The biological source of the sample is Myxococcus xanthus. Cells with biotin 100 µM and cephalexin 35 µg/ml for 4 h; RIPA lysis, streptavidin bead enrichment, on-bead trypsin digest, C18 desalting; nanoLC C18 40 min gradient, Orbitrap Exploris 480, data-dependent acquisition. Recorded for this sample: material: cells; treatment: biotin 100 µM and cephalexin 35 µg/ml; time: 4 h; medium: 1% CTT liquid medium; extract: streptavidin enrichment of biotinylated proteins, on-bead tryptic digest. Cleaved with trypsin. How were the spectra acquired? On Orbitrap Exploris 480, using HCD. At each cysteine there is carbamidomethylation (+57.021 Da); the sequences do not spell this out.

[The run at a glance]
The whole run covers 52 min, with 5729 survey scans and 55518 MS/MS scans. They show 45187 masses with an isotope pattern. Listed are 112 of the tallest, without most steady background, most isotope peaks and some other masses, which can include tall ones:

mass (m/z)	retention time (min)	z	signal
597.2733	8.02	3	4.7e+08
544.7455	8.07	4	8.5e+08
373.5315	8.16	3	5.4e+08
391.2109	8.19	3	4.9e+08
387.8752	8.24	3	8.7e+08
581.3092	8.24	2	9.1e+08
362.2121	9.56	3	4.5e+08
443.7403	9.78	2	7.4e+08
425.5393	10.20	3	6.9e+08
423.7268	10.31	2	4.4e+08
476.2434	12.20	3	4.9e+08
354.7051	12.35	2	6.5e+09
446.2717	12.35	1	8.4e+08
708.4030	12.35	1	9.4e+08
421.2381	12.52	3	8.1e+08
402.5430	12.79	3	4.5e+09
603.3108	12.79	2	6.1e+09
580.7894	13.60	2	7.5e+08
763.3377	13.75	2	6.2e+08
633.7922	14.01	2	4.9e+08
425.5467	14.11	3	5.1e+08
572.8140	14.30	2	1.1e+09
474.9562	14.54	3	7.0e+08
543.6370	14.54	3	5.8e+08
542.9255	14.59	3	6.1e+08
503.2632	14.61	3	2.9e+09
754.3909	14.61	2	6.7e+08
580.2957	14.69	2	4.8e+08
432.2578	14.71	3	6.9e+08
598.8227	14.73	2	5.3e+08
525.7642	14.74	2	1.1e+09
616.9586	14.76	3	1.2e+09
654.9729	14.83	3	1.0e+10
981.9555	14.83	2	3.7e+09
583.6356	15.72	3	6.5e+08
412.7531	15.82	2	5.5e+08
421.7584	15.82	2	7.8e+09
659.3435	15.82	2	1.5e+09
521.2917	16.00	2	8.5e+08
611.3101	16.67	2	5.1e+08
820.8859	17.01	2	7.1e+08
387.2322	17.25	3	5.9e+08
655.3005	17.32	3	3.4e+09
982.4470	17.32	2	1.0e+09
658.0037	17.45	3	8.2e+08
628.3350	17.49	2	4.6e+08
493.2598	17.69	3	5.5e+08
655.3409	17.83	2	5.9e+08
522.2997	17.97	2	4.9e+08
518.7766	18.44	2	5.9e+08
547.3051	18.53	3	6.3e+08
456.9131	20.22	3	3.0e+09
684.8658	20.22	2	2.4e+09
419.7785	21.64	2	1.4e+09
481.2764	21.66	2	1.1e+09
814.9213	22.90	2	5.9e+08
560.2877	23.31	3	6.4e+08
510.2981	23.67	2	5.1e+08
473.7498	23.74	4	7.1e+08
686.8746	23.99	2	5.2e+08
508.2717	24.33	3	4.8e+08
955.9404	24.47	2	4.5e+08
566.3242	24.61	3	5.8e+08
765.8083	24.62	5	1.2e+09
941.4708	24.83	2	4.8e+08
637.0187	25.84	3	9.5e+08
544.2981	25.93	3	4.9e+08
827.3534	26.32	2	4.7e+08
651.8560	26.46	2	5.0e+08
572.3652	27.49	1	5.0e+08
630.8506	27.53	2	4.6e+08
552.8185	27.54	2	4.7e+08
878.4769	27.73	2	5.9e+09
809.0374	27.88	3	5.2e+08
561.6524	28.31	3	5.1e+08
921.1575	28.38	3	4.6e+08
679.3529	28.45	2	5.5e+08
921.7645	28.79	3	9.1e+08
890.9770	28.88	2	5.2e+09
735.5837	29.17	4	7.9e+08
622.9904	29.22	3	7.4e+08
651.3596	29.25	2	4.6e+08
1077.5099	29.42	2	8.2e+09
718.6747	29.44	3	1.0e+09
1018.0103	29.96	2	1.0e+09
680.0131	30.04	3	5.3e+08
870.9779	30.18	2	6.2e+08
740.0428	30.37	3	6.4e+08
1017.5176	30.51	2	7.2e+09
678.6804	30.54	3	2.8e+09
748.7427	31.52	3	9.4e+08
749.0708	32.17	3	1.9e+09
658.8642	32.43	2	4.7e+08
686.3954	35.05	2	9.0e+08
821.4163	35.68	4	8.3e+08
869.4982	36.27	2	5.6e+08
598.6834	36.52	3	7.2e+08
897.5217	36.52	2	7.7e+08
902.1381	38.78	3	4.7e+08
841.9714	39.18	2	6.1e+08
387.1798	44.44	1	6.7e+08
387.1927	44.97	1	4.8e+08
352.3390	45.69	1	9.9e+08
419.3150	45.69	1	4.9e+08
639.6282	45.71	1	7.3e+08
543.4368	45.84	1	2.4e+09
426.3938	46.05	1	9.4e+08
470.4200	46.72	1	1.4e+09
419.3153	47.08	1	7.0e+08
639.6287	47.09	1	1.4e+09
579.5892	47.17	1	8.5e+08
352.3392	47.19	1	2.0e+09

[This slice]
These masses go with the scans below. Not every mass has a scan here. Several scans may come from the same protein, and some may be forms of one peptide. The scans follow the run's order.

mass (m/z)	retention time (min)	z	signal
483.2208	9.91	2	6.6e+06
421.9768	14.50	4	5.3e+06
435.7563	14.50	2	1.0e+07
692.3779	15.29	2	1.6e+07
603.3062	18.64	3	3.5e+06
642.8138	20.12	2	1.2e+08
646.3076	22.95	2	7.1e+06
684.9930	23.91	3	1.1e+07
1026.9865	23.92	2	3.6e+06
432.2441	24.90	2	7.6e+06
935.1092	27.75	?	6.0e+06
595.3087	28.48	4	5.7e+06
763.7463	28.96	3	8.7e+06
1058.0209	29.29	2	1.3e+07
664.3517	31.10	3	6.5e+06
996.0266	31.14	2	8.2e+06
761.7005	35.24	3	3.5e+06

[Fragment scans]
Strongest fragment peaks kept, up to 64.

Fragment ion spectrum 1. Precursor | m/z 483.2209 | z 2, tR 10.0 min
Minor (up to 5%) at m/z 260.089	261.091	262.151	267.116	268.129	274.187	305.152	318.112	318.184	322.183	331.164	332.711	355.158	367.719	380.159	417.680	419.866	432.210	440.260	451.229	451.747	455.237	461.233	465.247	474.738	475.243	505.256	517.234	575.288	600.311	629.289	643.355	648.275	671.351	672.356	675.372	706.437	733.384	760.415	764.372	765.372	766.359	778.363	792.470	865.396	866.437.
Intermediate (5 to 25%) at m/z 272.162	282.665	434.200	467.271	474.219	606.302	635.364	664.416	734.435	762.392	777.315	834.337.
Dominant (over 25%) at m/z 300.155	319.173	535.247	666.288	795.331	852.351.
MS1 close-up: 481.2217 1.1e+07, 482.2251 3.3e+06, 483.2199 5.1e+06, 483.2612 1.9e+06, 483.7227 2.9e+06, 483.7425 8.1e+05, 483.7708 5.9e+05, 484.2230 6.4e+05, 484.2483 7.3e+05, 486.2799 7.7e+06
Peptide: LGEMTDGSR (0.99)
From: Cysteine synthase (cysK, Q1DC00)
Peak annotations: 262.151 -> y2 +SR | 319.173 -> y3 +G | 434.200 -> y4 +D | 535.247 -> y5 +T | 268.129 -> y5++ | 666.288 -> y6 +M | 795.331 -> y7 +E | 852.351 -> y8 +G | 300.155 -> b3 +LGE | 517.234 -> y5-H2O | 648.275 -> y6-H2O | 777.315 -> y7-H2O | 834.337 -> y8-H2O | 272.162 -> a3 | 474.219 -> precursor-H2O++ | 260.089 -> internal-DGS | 261.091 -> internal-EM | 318.112 -> internal-GEM

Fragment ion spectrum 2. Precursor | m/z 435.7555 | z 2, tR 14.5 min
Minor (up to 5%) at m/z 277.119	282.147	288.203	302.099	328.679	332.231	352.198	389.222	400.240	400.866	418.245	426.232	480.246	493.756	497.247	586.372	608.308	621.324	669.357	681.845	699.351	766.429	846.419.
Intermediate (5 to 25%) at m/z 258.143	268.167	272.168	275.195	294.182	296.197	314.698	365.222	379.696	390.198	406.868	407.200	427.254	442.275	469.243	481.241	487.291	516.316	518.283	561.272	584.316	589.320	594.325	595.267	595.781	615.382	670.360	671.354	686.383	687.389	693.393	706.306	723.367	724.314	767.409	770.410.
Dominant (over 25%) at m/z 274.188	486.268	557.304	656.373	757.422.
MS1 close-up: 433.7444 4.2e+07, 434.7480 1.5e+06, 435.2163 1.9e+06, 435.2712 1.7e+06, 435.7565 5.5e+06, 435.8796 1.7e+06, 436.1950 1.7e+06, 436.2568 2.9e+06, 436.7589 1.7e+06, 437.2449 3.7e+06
Peptide: LTVAPDVR (0.99)
From: CoA transferase subunit B (BHS09_18690, A0A4Y6DHG2)
Peak annotations: 274.188 -> y2 +VR | 486.268 -> y4 +PD | 557.304 -> y5 +A | 656.373 -> y6 +V | 757.422 -> y7 +T | 469.243 -> y4-NH3 | 296.197 -> b3-H2O | 268.167 -> internal-VAP

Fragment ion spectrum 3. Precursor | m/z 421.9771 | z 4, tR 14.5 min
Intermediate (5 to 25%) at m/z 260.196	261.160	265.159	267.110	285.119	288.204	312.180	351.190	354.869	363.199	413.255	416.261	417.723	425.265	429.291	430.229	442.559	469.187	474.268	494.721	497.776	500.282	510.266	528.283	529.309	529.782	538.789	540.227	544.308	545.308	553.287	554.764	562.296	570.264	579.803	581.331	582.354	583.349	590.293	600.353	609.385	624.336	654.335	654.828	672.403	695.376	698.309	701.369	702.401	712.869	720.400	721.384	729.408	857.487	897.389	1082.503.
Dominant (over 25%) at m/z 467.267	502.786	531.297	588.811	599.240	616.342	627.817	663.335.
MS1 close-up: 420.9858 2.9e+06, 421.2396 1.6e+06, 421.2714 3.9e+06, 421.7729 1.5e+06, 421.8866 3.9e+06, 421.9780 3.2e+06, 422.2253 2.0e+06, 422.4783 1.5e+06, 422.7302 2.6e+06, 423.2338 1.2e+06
Peptide: IFVAMEHANKDGKPK (0.99)
From: CoA transferase subunit B (BHS09_18690, A0A4Y6DHG2)
Peak annotations: 544.308 -> y5 | 672.403 -> y6 +K | 857.487 -> y8 +AN | 497.776 -> y9++ +H | 627.817 -> y11++ +ME | 663.335 -> y12++ +A | 442.559 -> y12+++ | 712.869 -> y13++ +V | 261.160 -> b2 +IF | 553.287 -> y10-H2O++ | 654.335 -> y12-H2O++ | 654.828 -> y12-NH3++ | 413.255 -> b4-H2O | 417.723 -> precursor-NH3++++ | 562.296 -> precursor+++ | 469.187 -> internal-AMEH

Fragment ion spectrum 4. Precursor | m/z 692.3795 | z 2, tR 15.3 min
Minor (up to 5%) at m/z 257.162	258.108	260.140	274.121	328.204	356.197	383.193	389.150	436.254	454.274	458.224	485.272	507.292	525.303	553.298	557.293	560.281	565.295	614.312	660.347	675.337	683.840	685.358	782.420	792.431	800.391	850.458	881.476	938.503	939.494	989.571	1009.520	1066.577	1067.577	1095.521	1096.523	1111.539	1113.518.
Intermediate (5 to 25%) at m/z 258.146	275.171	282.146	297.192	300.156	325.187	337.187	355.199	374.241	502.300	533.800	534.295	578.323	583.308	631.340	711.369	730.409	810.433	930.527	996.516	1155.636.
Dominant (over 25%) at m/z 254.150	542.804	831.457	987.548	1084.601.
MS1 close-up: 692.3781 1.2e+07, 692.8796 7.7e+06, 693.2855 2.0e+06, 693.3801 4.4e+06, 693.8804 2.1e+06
Peptide: EVAPGVTVEQVQK (0.99)
From: CoA transferase subunit B (BHS09_18690, A0A4Y6DHG2)
Peak annotations: 275.171 -> y2 +QK | 374.241 -> y3 +V | 502.300 -> y4 +Q | 631.340 -> y5 +E | 730.409 -> y6 +V | 831.457 -> y7 +T | 930.527 -> y8 +V | 987.548 -> y9 +G | 1084.601 -> y10 +P | 542.804 -> y10++ | 1155.636 -> y11 +A | 578.323 -> y11++ | 300.156 -> b3 +EVA | 553.298 -> b6 +PGV | 257.162 -> y2-H2O | 258.146 -> y2-NH3 | 485.272 -> y4-NH3 | 614.312 -> y5-NH3 | 1067.577 -> y10-NH3 | 533.800 -> y10-H2O++ | 534.295 -> y10-NH3++ | 282.146 -> b3-H2O | 525.303 -> a6 | 254.150 -> internal-PGV | 258.108 -> internal-EQ | 325.187 -> internal-VAPG | 355.199 -> internal-PGVT | 458.224 -> internal-TVEQ | 583.308 -> internal-PGVTVE

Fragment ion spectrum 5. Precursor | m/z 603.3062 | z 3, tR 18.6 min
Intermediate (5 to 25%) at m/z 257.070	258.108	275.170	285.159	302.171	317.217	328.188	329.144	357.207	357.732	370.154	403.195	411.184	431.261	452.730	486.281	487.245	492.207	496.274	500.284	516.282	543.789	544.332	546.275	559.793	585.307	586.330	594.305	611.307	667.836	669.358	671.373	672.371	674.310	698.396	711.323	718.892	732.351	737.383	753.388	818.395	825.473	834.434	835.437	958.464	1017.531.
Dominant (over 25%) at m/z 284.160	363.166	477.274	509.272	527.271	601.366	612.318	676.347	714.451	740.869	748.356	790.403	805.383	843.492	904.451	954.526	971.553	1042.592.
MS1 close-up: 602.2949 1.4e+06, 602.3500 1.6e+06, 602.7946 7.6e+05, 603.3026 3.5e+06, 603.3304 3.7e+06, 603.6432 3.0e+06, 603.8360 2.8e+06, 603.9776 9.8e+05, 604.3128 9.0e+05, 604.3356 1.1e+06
Peptide: DIVEQHLMEGRPVER (0.99)
From: Ferredoxin (BHS09_14125, A0AAE6FZP9)
Peak annotations: 500.284 -> y4 | 357.207 -> y6++ +GR | 487.245 -> y8++ +ME | 543.789 -> y9++ +L | 612.318 -> y10++ +H | 676.347 -> y11++ +Q | 740.869 -> y12++ +E | 790.403 -> y13++ +V | 527.271 -> y13+++ | 328.188 -> b3 +DIV | 835.437 -> b7 | 667.836 -> y11-NH3++ | 732.351 -> y12-NH3++ | 818.395 -> b7-NH3
Apparently also in the isolation window: YAQELGLNVAK, charge 2, m/z 603.33; its peaks: 317.217 -> y3 | 363.166 -> b3 | 431.261 -> y4 | 492.207 -> b4 | 601.366 -> y6 | 714.451 -> y7 | 843.492 -> y8 | 971.553 -> y9 | 1042.592 -> y10

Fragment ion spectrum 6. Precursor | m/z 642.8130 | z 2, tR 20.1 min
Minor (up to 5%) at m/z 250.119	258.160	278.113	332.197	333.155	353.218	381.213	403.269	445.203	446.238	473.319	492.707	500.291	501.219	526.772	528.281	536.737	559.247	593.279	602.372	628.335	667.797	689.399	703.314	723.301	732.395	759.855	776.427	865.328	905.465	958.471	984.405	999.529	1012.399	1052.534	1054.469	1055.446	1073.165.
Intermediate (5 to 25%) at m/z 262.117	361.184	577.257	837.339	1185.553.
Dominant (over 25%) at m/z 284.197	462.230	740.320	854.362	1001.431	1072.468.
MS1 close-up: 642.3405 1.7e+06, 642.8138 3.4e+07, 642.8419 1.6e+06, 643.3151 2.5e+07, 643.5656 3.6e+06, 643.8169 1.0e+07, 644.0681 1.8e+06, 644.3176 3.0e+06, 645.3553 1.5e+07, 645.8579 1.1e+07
Peptide: VLAFNYDTGER (0.99)
From: Cysteine synthase (cysK, Q1DC00)
Peak annotations: 361.184 -> y3 +GER | 462.230 -> y4 +T | 577.257 -> y5 +D | 740.320 -> y6 +Y | 854.362 -> y7 +N | 1001.431 -> y8 +F | 501.219 -> y8++ | 1072.468 -> y9 +A | 536.737 -> y9++ | 1185.553 -> y10 +L | 593.279 -> y10++ | 284.197 -> b3 +VLA | 445.203 -> y4-NH3 | 559.247 -> y5-H2O | 837.339 -> y7-NH3 | 984.405 -> y8-NH3 | 492.707 -> y8-NH3++ | 1055.446 -> y9-NH3 | 528.281 -> b5-NH3 | 250.119 -> internal-NY-CO | 262.117 -> internal-FN | 278.113 -> internal-NY | 332.197 -> internal-LAF | 333.155 -> internal-AFN | 446.238 -> internal-LAFN

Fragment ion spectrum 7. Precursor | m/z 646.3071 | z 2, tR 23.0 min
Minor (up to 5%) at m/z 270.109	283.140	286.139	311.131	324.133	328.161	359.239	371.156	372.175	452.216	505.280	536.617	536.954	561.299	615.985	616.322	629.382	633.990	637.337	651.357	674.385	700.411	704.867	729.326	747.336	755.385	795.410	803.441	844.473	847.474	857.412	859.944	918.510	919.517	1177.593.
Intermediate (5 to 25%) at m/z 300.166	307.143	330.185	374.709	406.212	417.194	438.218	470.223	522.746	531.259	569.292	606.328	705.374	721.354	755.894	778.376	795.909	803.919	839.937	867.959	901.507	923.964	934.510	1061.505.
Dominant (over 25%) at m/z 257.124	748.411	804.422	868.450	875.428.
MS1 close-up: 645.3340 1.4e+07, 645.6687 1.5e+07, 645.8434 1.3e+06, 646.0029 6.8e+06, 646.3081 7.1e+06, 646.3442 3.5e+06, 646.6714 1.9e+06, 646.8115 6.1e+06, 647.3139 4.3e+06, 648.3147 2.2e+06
Peptide: MVWPGDTVVCK (0.90)
From: MaoC family dehydratase (HNV28_35530, A0A7Y4MVD2)
Peak annotations: 307.143 -> y2 +CK | 406.212 -> y3 +V | 505.280 -> y4 +V | 606.328 -> y5 +T | 721.354 -> y6 +D | 778.376 -> y7 +G | 875.428 -> y8 +P | 438.218 -> y8++ | 1061.505 -> y9 +W | 531.259 -> y9++ | 417.194 -> b3 +MVW | 857.412 -> y8-H2O | 522.746 -> y9-NH3++ | 270.109 -> internal-PGD | 371.156 -> internal-PGDT | 470.223 -> internal-PGDTV | 569.292 -> internal-PGDTVV
Apparently also in the isolation window: VMVVVSDTGQGIPPEHLR, charge 3, m/z 645.34; its peaks: 330.185 -> b3 | 651.357 -> y5 | 748.411 -> y6 | 918.510 -> y8

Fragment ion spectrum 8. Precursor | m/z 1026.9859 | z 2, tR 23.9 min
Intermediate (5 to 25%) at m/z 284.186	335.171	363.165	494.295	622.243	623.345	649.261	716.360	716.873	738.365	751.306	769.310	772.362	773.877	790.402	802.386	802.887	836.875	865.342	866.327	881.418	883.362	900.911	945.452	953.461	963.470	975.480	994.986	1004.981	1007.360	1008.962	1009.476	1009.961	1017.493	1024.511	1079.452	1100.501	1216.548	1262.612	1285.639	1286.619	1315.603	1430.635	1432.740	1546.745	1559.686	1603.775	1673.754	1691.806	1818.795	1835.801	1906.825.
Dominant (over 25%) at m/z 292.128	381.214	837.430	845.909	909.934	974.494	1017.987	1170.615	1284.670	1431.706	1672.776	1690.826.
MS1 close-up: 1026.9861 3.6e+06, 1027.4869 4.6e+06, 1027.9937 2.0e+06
Peptide: YAGASGDFNPVHVDELYAK (0.99)
From: MaoC family dehydratase (HNV28_35530, A0A7Y4MVD2)
Peak annotations: 381.214 -> y3 +YAK | 494.295 -> y4 +L | 623.345 -> y5 +E | 738.365 -> y6 +D | 837.430 -> y7 +V | 974.494 -> y8 +H | 1170.615 -> y10 +PV | 1284.670 -> y11 +N | 1431.706 -> y12 +F | 716.360 -> y12++ | 1546.745 -> y13 +D | 773.877 -> y13++ | 1603.775 -> y14 +G | 802.386 -> y14++ | 1690.826 -> y15 +S | 845.909 -> y15++ | 881.418 -> y16++ +A | 909.934 -> y17++ +G | 945.452 -> y18++ +A | 292.128 -> b3 +YAG | 363.165 -> b4 +A | 622.243 -> b7 +SGD | 769.310 -> b8 +F | 883.362 -> b9 +N | 1216.548 -> b12 +PVH | 1315.603 -> b13 +V | 1430.635 -> b14 +D | 1559.686 -> b15 +E | 1672.776 -> b16 +L | 836.875 -> b16++ | 1835.801 -> b17 +Y | 1906.825 -> b18 +A | 1673.754 -> y15-NH3 | 751.306 -> b8-H2O | 865.342 -> b9-H2O | 866.327 -> b9-NH3 | 1818.795 -> b17-NH3 | 335.171 -> a4 | 1017.987 -> precursor-H2O++ | 802.887 -> y14++ isotope

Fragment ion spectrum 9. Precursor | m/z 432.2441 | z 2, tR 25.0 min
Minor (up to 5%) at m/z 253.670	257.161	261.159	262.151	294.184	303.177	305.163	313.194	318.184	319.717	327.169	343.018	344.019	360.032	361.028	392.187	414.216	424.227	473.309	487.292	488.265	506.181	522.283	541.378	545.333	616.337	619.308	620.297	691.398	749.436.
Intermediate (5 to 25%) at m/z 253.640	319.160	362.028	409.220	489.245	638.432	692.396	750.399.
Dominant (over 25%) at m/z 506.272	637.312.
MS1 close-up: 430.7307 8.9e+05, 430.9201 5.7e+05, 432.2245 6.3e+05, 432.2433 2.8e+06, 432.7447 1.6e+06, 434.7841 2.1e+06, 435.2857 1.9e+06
Peptide: LLMPFSR (0.99)
From: Ferredoxin (BHS09_14125, A0AAE6FZP9)
Peak annotations: 262.151 -> y2 +SR | 409.220 -> y3 +F | 506.272 -> y4 +P | 253.640 -> y4++ | 637.312 -> y5 +M | 319.160 -> y5++ | 750.399 -> y6 +L | 488.265 -> y4-H2O | 489.245 -> y4-NH3 | 619.308 -> y5-H2O

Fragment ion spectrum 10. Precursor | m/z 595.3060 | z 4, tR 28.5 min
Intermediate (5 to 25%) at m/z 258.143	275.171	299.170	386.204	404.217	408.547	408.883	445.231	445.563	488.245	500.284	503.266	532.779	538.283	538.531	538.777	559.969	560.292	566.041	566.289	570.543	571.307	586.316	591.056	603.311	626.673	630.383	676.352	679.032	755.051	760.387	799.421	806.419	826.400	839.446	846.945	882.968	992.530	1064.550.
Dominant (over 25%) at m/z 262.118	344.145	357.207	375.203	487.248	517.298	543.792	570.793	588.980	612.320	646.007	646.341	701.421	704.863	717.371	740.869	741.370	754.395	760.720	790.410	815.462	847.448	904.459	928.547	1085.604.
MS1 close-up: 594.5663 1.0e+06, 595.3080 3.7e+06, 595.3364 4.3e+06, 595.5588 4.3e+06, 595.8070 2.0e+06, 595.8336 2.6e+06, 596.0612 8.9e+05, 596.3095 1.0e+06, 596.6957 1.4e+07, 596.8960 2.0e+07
Relative to scan 5, the neutral mass is about 570.30 Da heavier. Recurring here: that scan's y4, y6++, y8++, y9++, y10++, y11++, y12++ and y13++. Moved by the same mass, divided by the ion's charge: that scan's y13+++ to 717.371 (y18+++ here).
Peptide: VEDVKDIVEQHLMEGRPVER (0.99)
From: Ferredoxin (BHS09_14125, A0AAE6FZP9)
Peak annotations: 500.284 -> y4 | 357.207 -> y6++ +GR | 487.248 -> y8++ +ME | 543.792 -> y9++ +L | 612.320 -> y10++ +H | 408.547 -> y10+++ | 676.352 -> y11++ +Q | 740.869 -> y12++ +E | 790.410 -> y13++ +V | 846.945 -> y14++ +I | 904.459 -> y15++ +D | 603.311 -> y15+++ | 646.007 -> y16+++ +K | 679.032 -> y17+++ +V | 717.371 -> y18+++ +D | 538.283 -> y18++++ | 760.387 -> y19+++ +E | 570.543 -> y19++++ | 344.145 -> b3 +VED | 571.307 -> b5 +VK | 799.421 -> b7 +DI | 386.204 -> y3-NH3 | 591.056 -> precursor-NH3++++ | 408.883 -> y10+++ isotope | 538.531 -> y18++++ isotope | 570.793 -> y19++++ isotope | 646.341 -> y16+++ isotope | 741.370 -> y12++ isotope | 760.720 -> y19+++ isotope
Apparently also in the isolation window: NFINAIIEQK, charge 2, m/z 595.33; its peaks: 262.118 -> b2 | 275.171 -> y2 | 375.203 -> b3 | 404.217 -> y3 | 517.298 -> y4 | 630.383 -> y5 | 701.421 -> y6 | 815.462 -> y7 | 928.547 -> y8

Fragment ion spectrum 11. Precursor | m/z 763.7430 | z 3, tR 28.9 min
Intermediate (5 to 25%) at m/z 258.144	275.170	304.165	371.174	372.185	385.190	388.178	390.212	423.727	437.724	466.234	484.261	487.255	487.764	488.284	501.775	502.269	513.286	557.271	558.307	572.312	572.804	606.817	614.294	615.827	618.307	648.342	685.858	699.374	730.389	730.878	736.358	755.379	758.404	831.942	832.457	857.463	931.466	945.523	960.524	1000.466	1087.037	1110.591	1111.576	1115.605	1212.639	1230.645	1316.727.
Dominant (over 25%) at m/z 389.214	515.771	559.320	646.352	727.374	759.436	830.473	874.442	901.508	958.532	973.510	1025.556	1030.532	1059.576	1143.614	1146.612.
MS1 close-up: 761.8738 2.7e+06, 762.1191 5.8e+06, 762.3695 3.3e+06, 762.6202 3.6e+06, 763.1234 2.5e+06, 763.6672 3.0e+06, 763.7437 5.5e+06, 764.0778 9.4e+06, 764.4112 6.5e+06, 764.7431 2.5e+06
Peptide: AAREEGIFVGISTGAALSAVNQK (0.99)
From: Cysteine synthase (cysK, Q1DC00)
Peak annotations: 275.170 -> y2 +QK | 389.214 -> y3 +N | 488.284 -> y4 +V | 559.320 -> y5 +A | 646.352 -> y6 +S | 759.436 -> y7 +L | 830.473 -> y8 +A | 901.508 -> y9 +A | 958.532 -> y10 +G | 1059.576 -> y11 +T | 1146.612 -> y12 +S | 1316.727 -> y14 +GI | 557.271 -> b5 | 614.294 -> b6 +G | 727.374 -> b7 +I | 874.442 -> b8 +F | 437.724 -> b8++ | 973.510 -> b9 +V | 487.255 -> b9++ | 1030.532 -> b10 +G | 515.771 -> b10++ | 1143.614 -> b11 +I | 572.312 -> b11++ | 1230.645 -> b12 +S | 615.827 -> b12++ | 730.389 -> b15++ +TGA | 258.144 -> y2-NH3 | 372.185 -> y3-NH3 | 1212.639 -> b12-H2O | 606.817 -> b12-H2O++ | 685.858 -> b14-H2O++ | 699.374 -> a7 | 304.165 -> internal-FVG

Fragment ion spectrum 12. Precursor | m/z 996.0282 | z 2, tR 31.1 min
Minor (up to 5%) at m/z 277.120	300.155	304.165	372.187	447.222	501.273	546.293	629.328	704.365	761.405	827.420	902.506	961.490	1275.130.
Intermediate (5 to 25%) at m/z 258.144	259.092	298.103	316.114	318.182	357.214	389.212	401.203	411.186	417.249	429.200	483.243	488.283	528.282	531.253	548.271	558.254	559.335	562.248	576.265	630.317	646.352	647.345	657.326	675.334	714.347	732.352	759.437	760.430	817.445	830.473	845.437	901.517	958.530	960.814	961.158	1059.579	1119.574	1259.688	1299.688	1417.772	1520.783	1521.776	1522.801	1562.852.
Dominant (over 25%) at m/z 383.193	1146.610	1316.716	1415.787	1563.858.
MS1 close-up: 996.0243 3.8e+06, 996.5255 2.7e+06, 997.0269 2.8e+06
Compared with scan 11, this peptide measures about 298.17 Da lighter. Recurring here: scan 11's y6, y7, y8, y9, y10, y11, y12 and y14. Moved by the same mass: that scan's b7 to 429.200 (b4 here), b8 to 576.265 (b5 here), b9 to 675.334 (b6 here), b10 to 732.352 (b7 here), b11 to 845.437 (b8 here).
Peptide: EEGIFVGISTGAALSAVNQK (0.99)
From: Cysteine synthase (cysK, Q1DC00)
Peak annotations: 389.212 -> y3 +NQK | 488.283 -> y4 +V | 646.352 -> y6 +SA | 759.437 -> y7 +L | 830.473 -> y8 +A | 901.517 -> y9 +A | 958.530 -> y10 +G | 1059.579 -> y11 +T | 1146.610 -> y12 +S | 1259.688 -> y13 +I | 1316.716 -> y14 +G | 1415.787 -> y15 +V | 1562.852 -> y16 +F | 259.092 -> b2 +EE | 316.114 -> b3 +G | 429.200 -> b4 +I | 576.265 -> b5 +F | 675.334 -> b6 +V | 732.352 -> b7 +G | 845.437 -> b8 +I | 258.144 -> y2-NH3 | 372.187 -> y3-NH3 | 629.328 -> y6-NH3 | 1299.688 -> y14-NH3 | 298.103 -> b3-H2O | 411.186 -> b4-H2O | 558.254 -> b5-H2O | 657.326 -> b6-H2O | 714.347 -> b7-H2O | 401.203 -> a4 | 548.271 -> a5 | 704.365 -> a7 | 817.445 -> a8 | 300.155 -> internal-EGI | 304.165 -> internal-FVG | 318.182 -> internal-GIF | 357.214 -> internal-VGIS | 417.249 -> internal-GIFV | 447.222 -> internal-EGIF | 1563.858 -> y16 isotope

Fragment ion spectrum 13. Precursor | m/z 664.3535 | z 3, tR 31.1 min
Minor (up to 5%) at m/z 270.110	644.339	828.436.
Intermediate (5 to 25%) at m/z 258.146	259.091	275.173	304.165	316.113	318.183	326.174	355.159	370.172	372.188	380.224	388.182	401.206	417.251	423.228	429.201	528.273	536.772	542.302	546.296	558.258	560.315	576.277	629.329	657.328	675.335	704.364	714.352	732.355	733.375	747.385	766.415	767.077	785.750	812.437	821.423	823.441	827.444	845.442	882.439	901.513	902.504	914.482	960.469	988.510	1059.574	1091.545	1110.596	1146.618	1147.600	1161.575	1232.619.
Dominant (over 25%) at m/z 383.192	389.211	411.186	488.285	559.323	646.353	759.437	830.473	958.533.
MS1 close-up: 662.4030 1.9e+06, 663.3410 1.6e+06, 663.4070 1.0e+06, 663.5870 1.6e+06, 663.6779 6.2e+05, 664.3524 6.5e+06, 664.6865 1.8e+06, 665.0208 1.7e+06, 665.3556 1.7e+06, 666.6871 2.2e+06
The same neutral mass as scan 12, at another charge and at about the same time. The peaks in common include that scan's y4, y6, y7, y8, y9, y10, y11 and y12.
Peptide: EEGIFVGISTGAALSAVNQK (0.99)
From: Cysteine synthase (cysK, Q1DC00)
Peak annotations: 275.173 -> y2 +QK | 389.211 -> y3 +N | 488.285 -> y4 +V | 559.323 -> y5 +A | 646.353 -> y6 +S | 759.437 -> y7 +L | 380.224 -> y7++ | 830.473 -> y8 +A | 901.513 -> y9 +A | 958.533 -> y10 +G | 1059.574 -> y11 +T | 1146.618 -> y12 +S | 259.091 -> b2 +EE | 316.113 -> b3 +G | 429.201 -> b4 +I | 576.277 -> b5 +F | 675.335 -> b6 +V | 732.355 -> b7 +G | 845.442 -> b8 +I | 1161.575 -> b12 | 1232.619 -> b13 +A | 258.146 -> y2-NH3 | 372.188 -> y3-NH3 | 542.302 -> y5-NH3 | 629.329 -> y6-NH3 | 411.186 -> b4-H2O | 558.258 -> b5-H2O | 657.328 -> b6-H2O | 714.352 -> b7-H2O | 827.444 -> b8-H2O | 401.206 -> a4 | 704.364 -> a7 | 304.165 -> internal-FVG | 318.183 -> internal-GIF | 417.251 -> internal-GIFV

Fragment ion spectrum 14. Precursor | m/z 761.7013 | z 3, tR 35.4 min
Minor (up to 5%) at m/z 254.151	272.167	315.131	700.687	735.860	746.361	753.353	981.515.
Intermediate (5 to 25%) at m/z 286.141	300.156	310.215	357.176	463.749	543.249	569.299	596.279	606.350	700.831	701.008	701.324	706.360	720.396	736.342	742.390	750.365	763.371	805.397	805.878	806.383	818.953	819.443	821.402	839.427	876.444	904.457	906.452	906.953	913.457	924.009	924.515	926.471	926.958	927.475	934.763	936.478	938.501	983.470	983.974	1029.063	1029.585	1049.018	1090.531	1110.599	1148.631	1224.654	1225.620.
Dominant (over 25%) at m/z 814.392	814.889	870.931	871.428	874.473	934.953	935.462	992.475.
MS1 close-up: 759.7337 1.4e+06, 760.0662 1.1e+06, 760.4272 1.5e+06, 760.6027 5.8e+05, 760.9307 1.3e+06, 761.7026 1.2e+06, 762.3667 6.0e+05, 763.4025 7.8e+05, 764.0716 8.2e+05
Peptide: DALDGAIQVTEEDAFEFTRR (0.90)
From: Cysteine synthase (cysK, Q1DC00)
Peak annotations: 926.471 -> y7 | 463.749 -> y7++ | 700.831 -> y11++ | 750.365 -> y12++ +V | 814.392 -> y13++ +Q | 870.931 -> y14++ +I | 906.452 -> y15++ +A | 934.953 -> y16++ +G | 992.475 -> y17++ +D | 1049.018 -> y18++ +L | 300.156 -> b3 +DAL | 543.249 -> b6 +DGA | 805.397 -> y13-H2O++ | 805.878 -> y13-NH3++ | 983.470 -> y17-H2O++ | 983.974 -> y17-NH3++ | 286.141 -> internal-LDG | 357.176 -> internal-ALDG | 806.383 -> y13-NH3++ isotope | 814.889 -> y13++ isotope | 871.428 -> y14++ isotope | 906.953 -> y15++ isotope | 927.475 -> y7 isotope | 935.462 -> y16++ isotope

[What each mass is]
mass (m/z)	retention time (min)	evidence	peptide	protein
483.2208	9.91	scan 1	LGEMTDGSR	cysK
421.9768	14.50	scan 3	IFVAMEHANKDGKPK	CoA transferase subunit B (A0A4Y6DHG2)
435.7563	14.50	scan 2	LTVAPDVR	CoA transferase subunit B (A0A4Y6DHG2)
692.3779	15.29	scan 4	EVAPGVTVEQVQK	CoA transferase subunit B (A0A4Y6DHG2)
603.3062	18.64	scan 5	DIVEQHLMEGRPVER	Ferredoxin (A0AAE6FZP9)
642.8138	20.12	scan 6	VLAFNYDTGER	cysK
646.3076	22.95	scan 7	MVWPGDTVVCK	MaoC family dehydratase (A0A7Y4MVD2)
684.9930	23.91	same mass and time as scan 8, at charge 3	YAGASGDFNPVHVDELYAK	MaoC family dehydratase (A0A7Y4MVD2)
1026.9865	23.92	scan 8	YAGASGDFNPVHVDELYAK	MaoC family dehydratase (A0A7Y4MVD2)
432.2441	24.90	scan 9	LLMPFSR	Ferredoxin (A0AAE6FZP9)
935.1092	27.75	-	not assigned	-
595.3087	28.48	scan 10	VEDVKDIVEQHLMEGRPVER	Ferredoxin (A0AAE6FZP9)
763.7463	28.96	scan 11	AAREEGIFVGISTGAALSAVNQK	cysK
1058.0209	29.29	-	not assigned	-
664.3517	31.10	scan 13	EEGIFVGISTGAALSAVNQK	cysK
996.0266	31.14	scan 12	EEGIFVGISTGAALSAVNQK	cysK
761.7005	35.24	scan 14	DALDGAIQVTEEDAFEFTRR	cysK

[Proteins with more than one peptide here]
- Scans 1, 6, 11, 12, 13 and 14: 5 peptides of Cysteine synthase (cysK, Q1DC00). These scans cover residues 233-295 of its 306 residues.
- Scans 2, 3 and 4: 3 peptides of CoA transferase subunit B (BHS09_18690, A0A4Y6DHG2). These scans cover residues 139-153, 189-201 and 207-214 of its 218 residues.
- Scans 5, 9 and 10: 3 peptides of Ferredoxin (BHS09_14125, A0AAE6FZP9). These scans cover residues 81-107 of its 113 residues.
- Scans 7 and 8: 2 peptides of MaoC family dehydratase (HNV28_35530, A0A7Y4MVD2). These scans cover residues 33-51 and 92-102 of its 222 residues.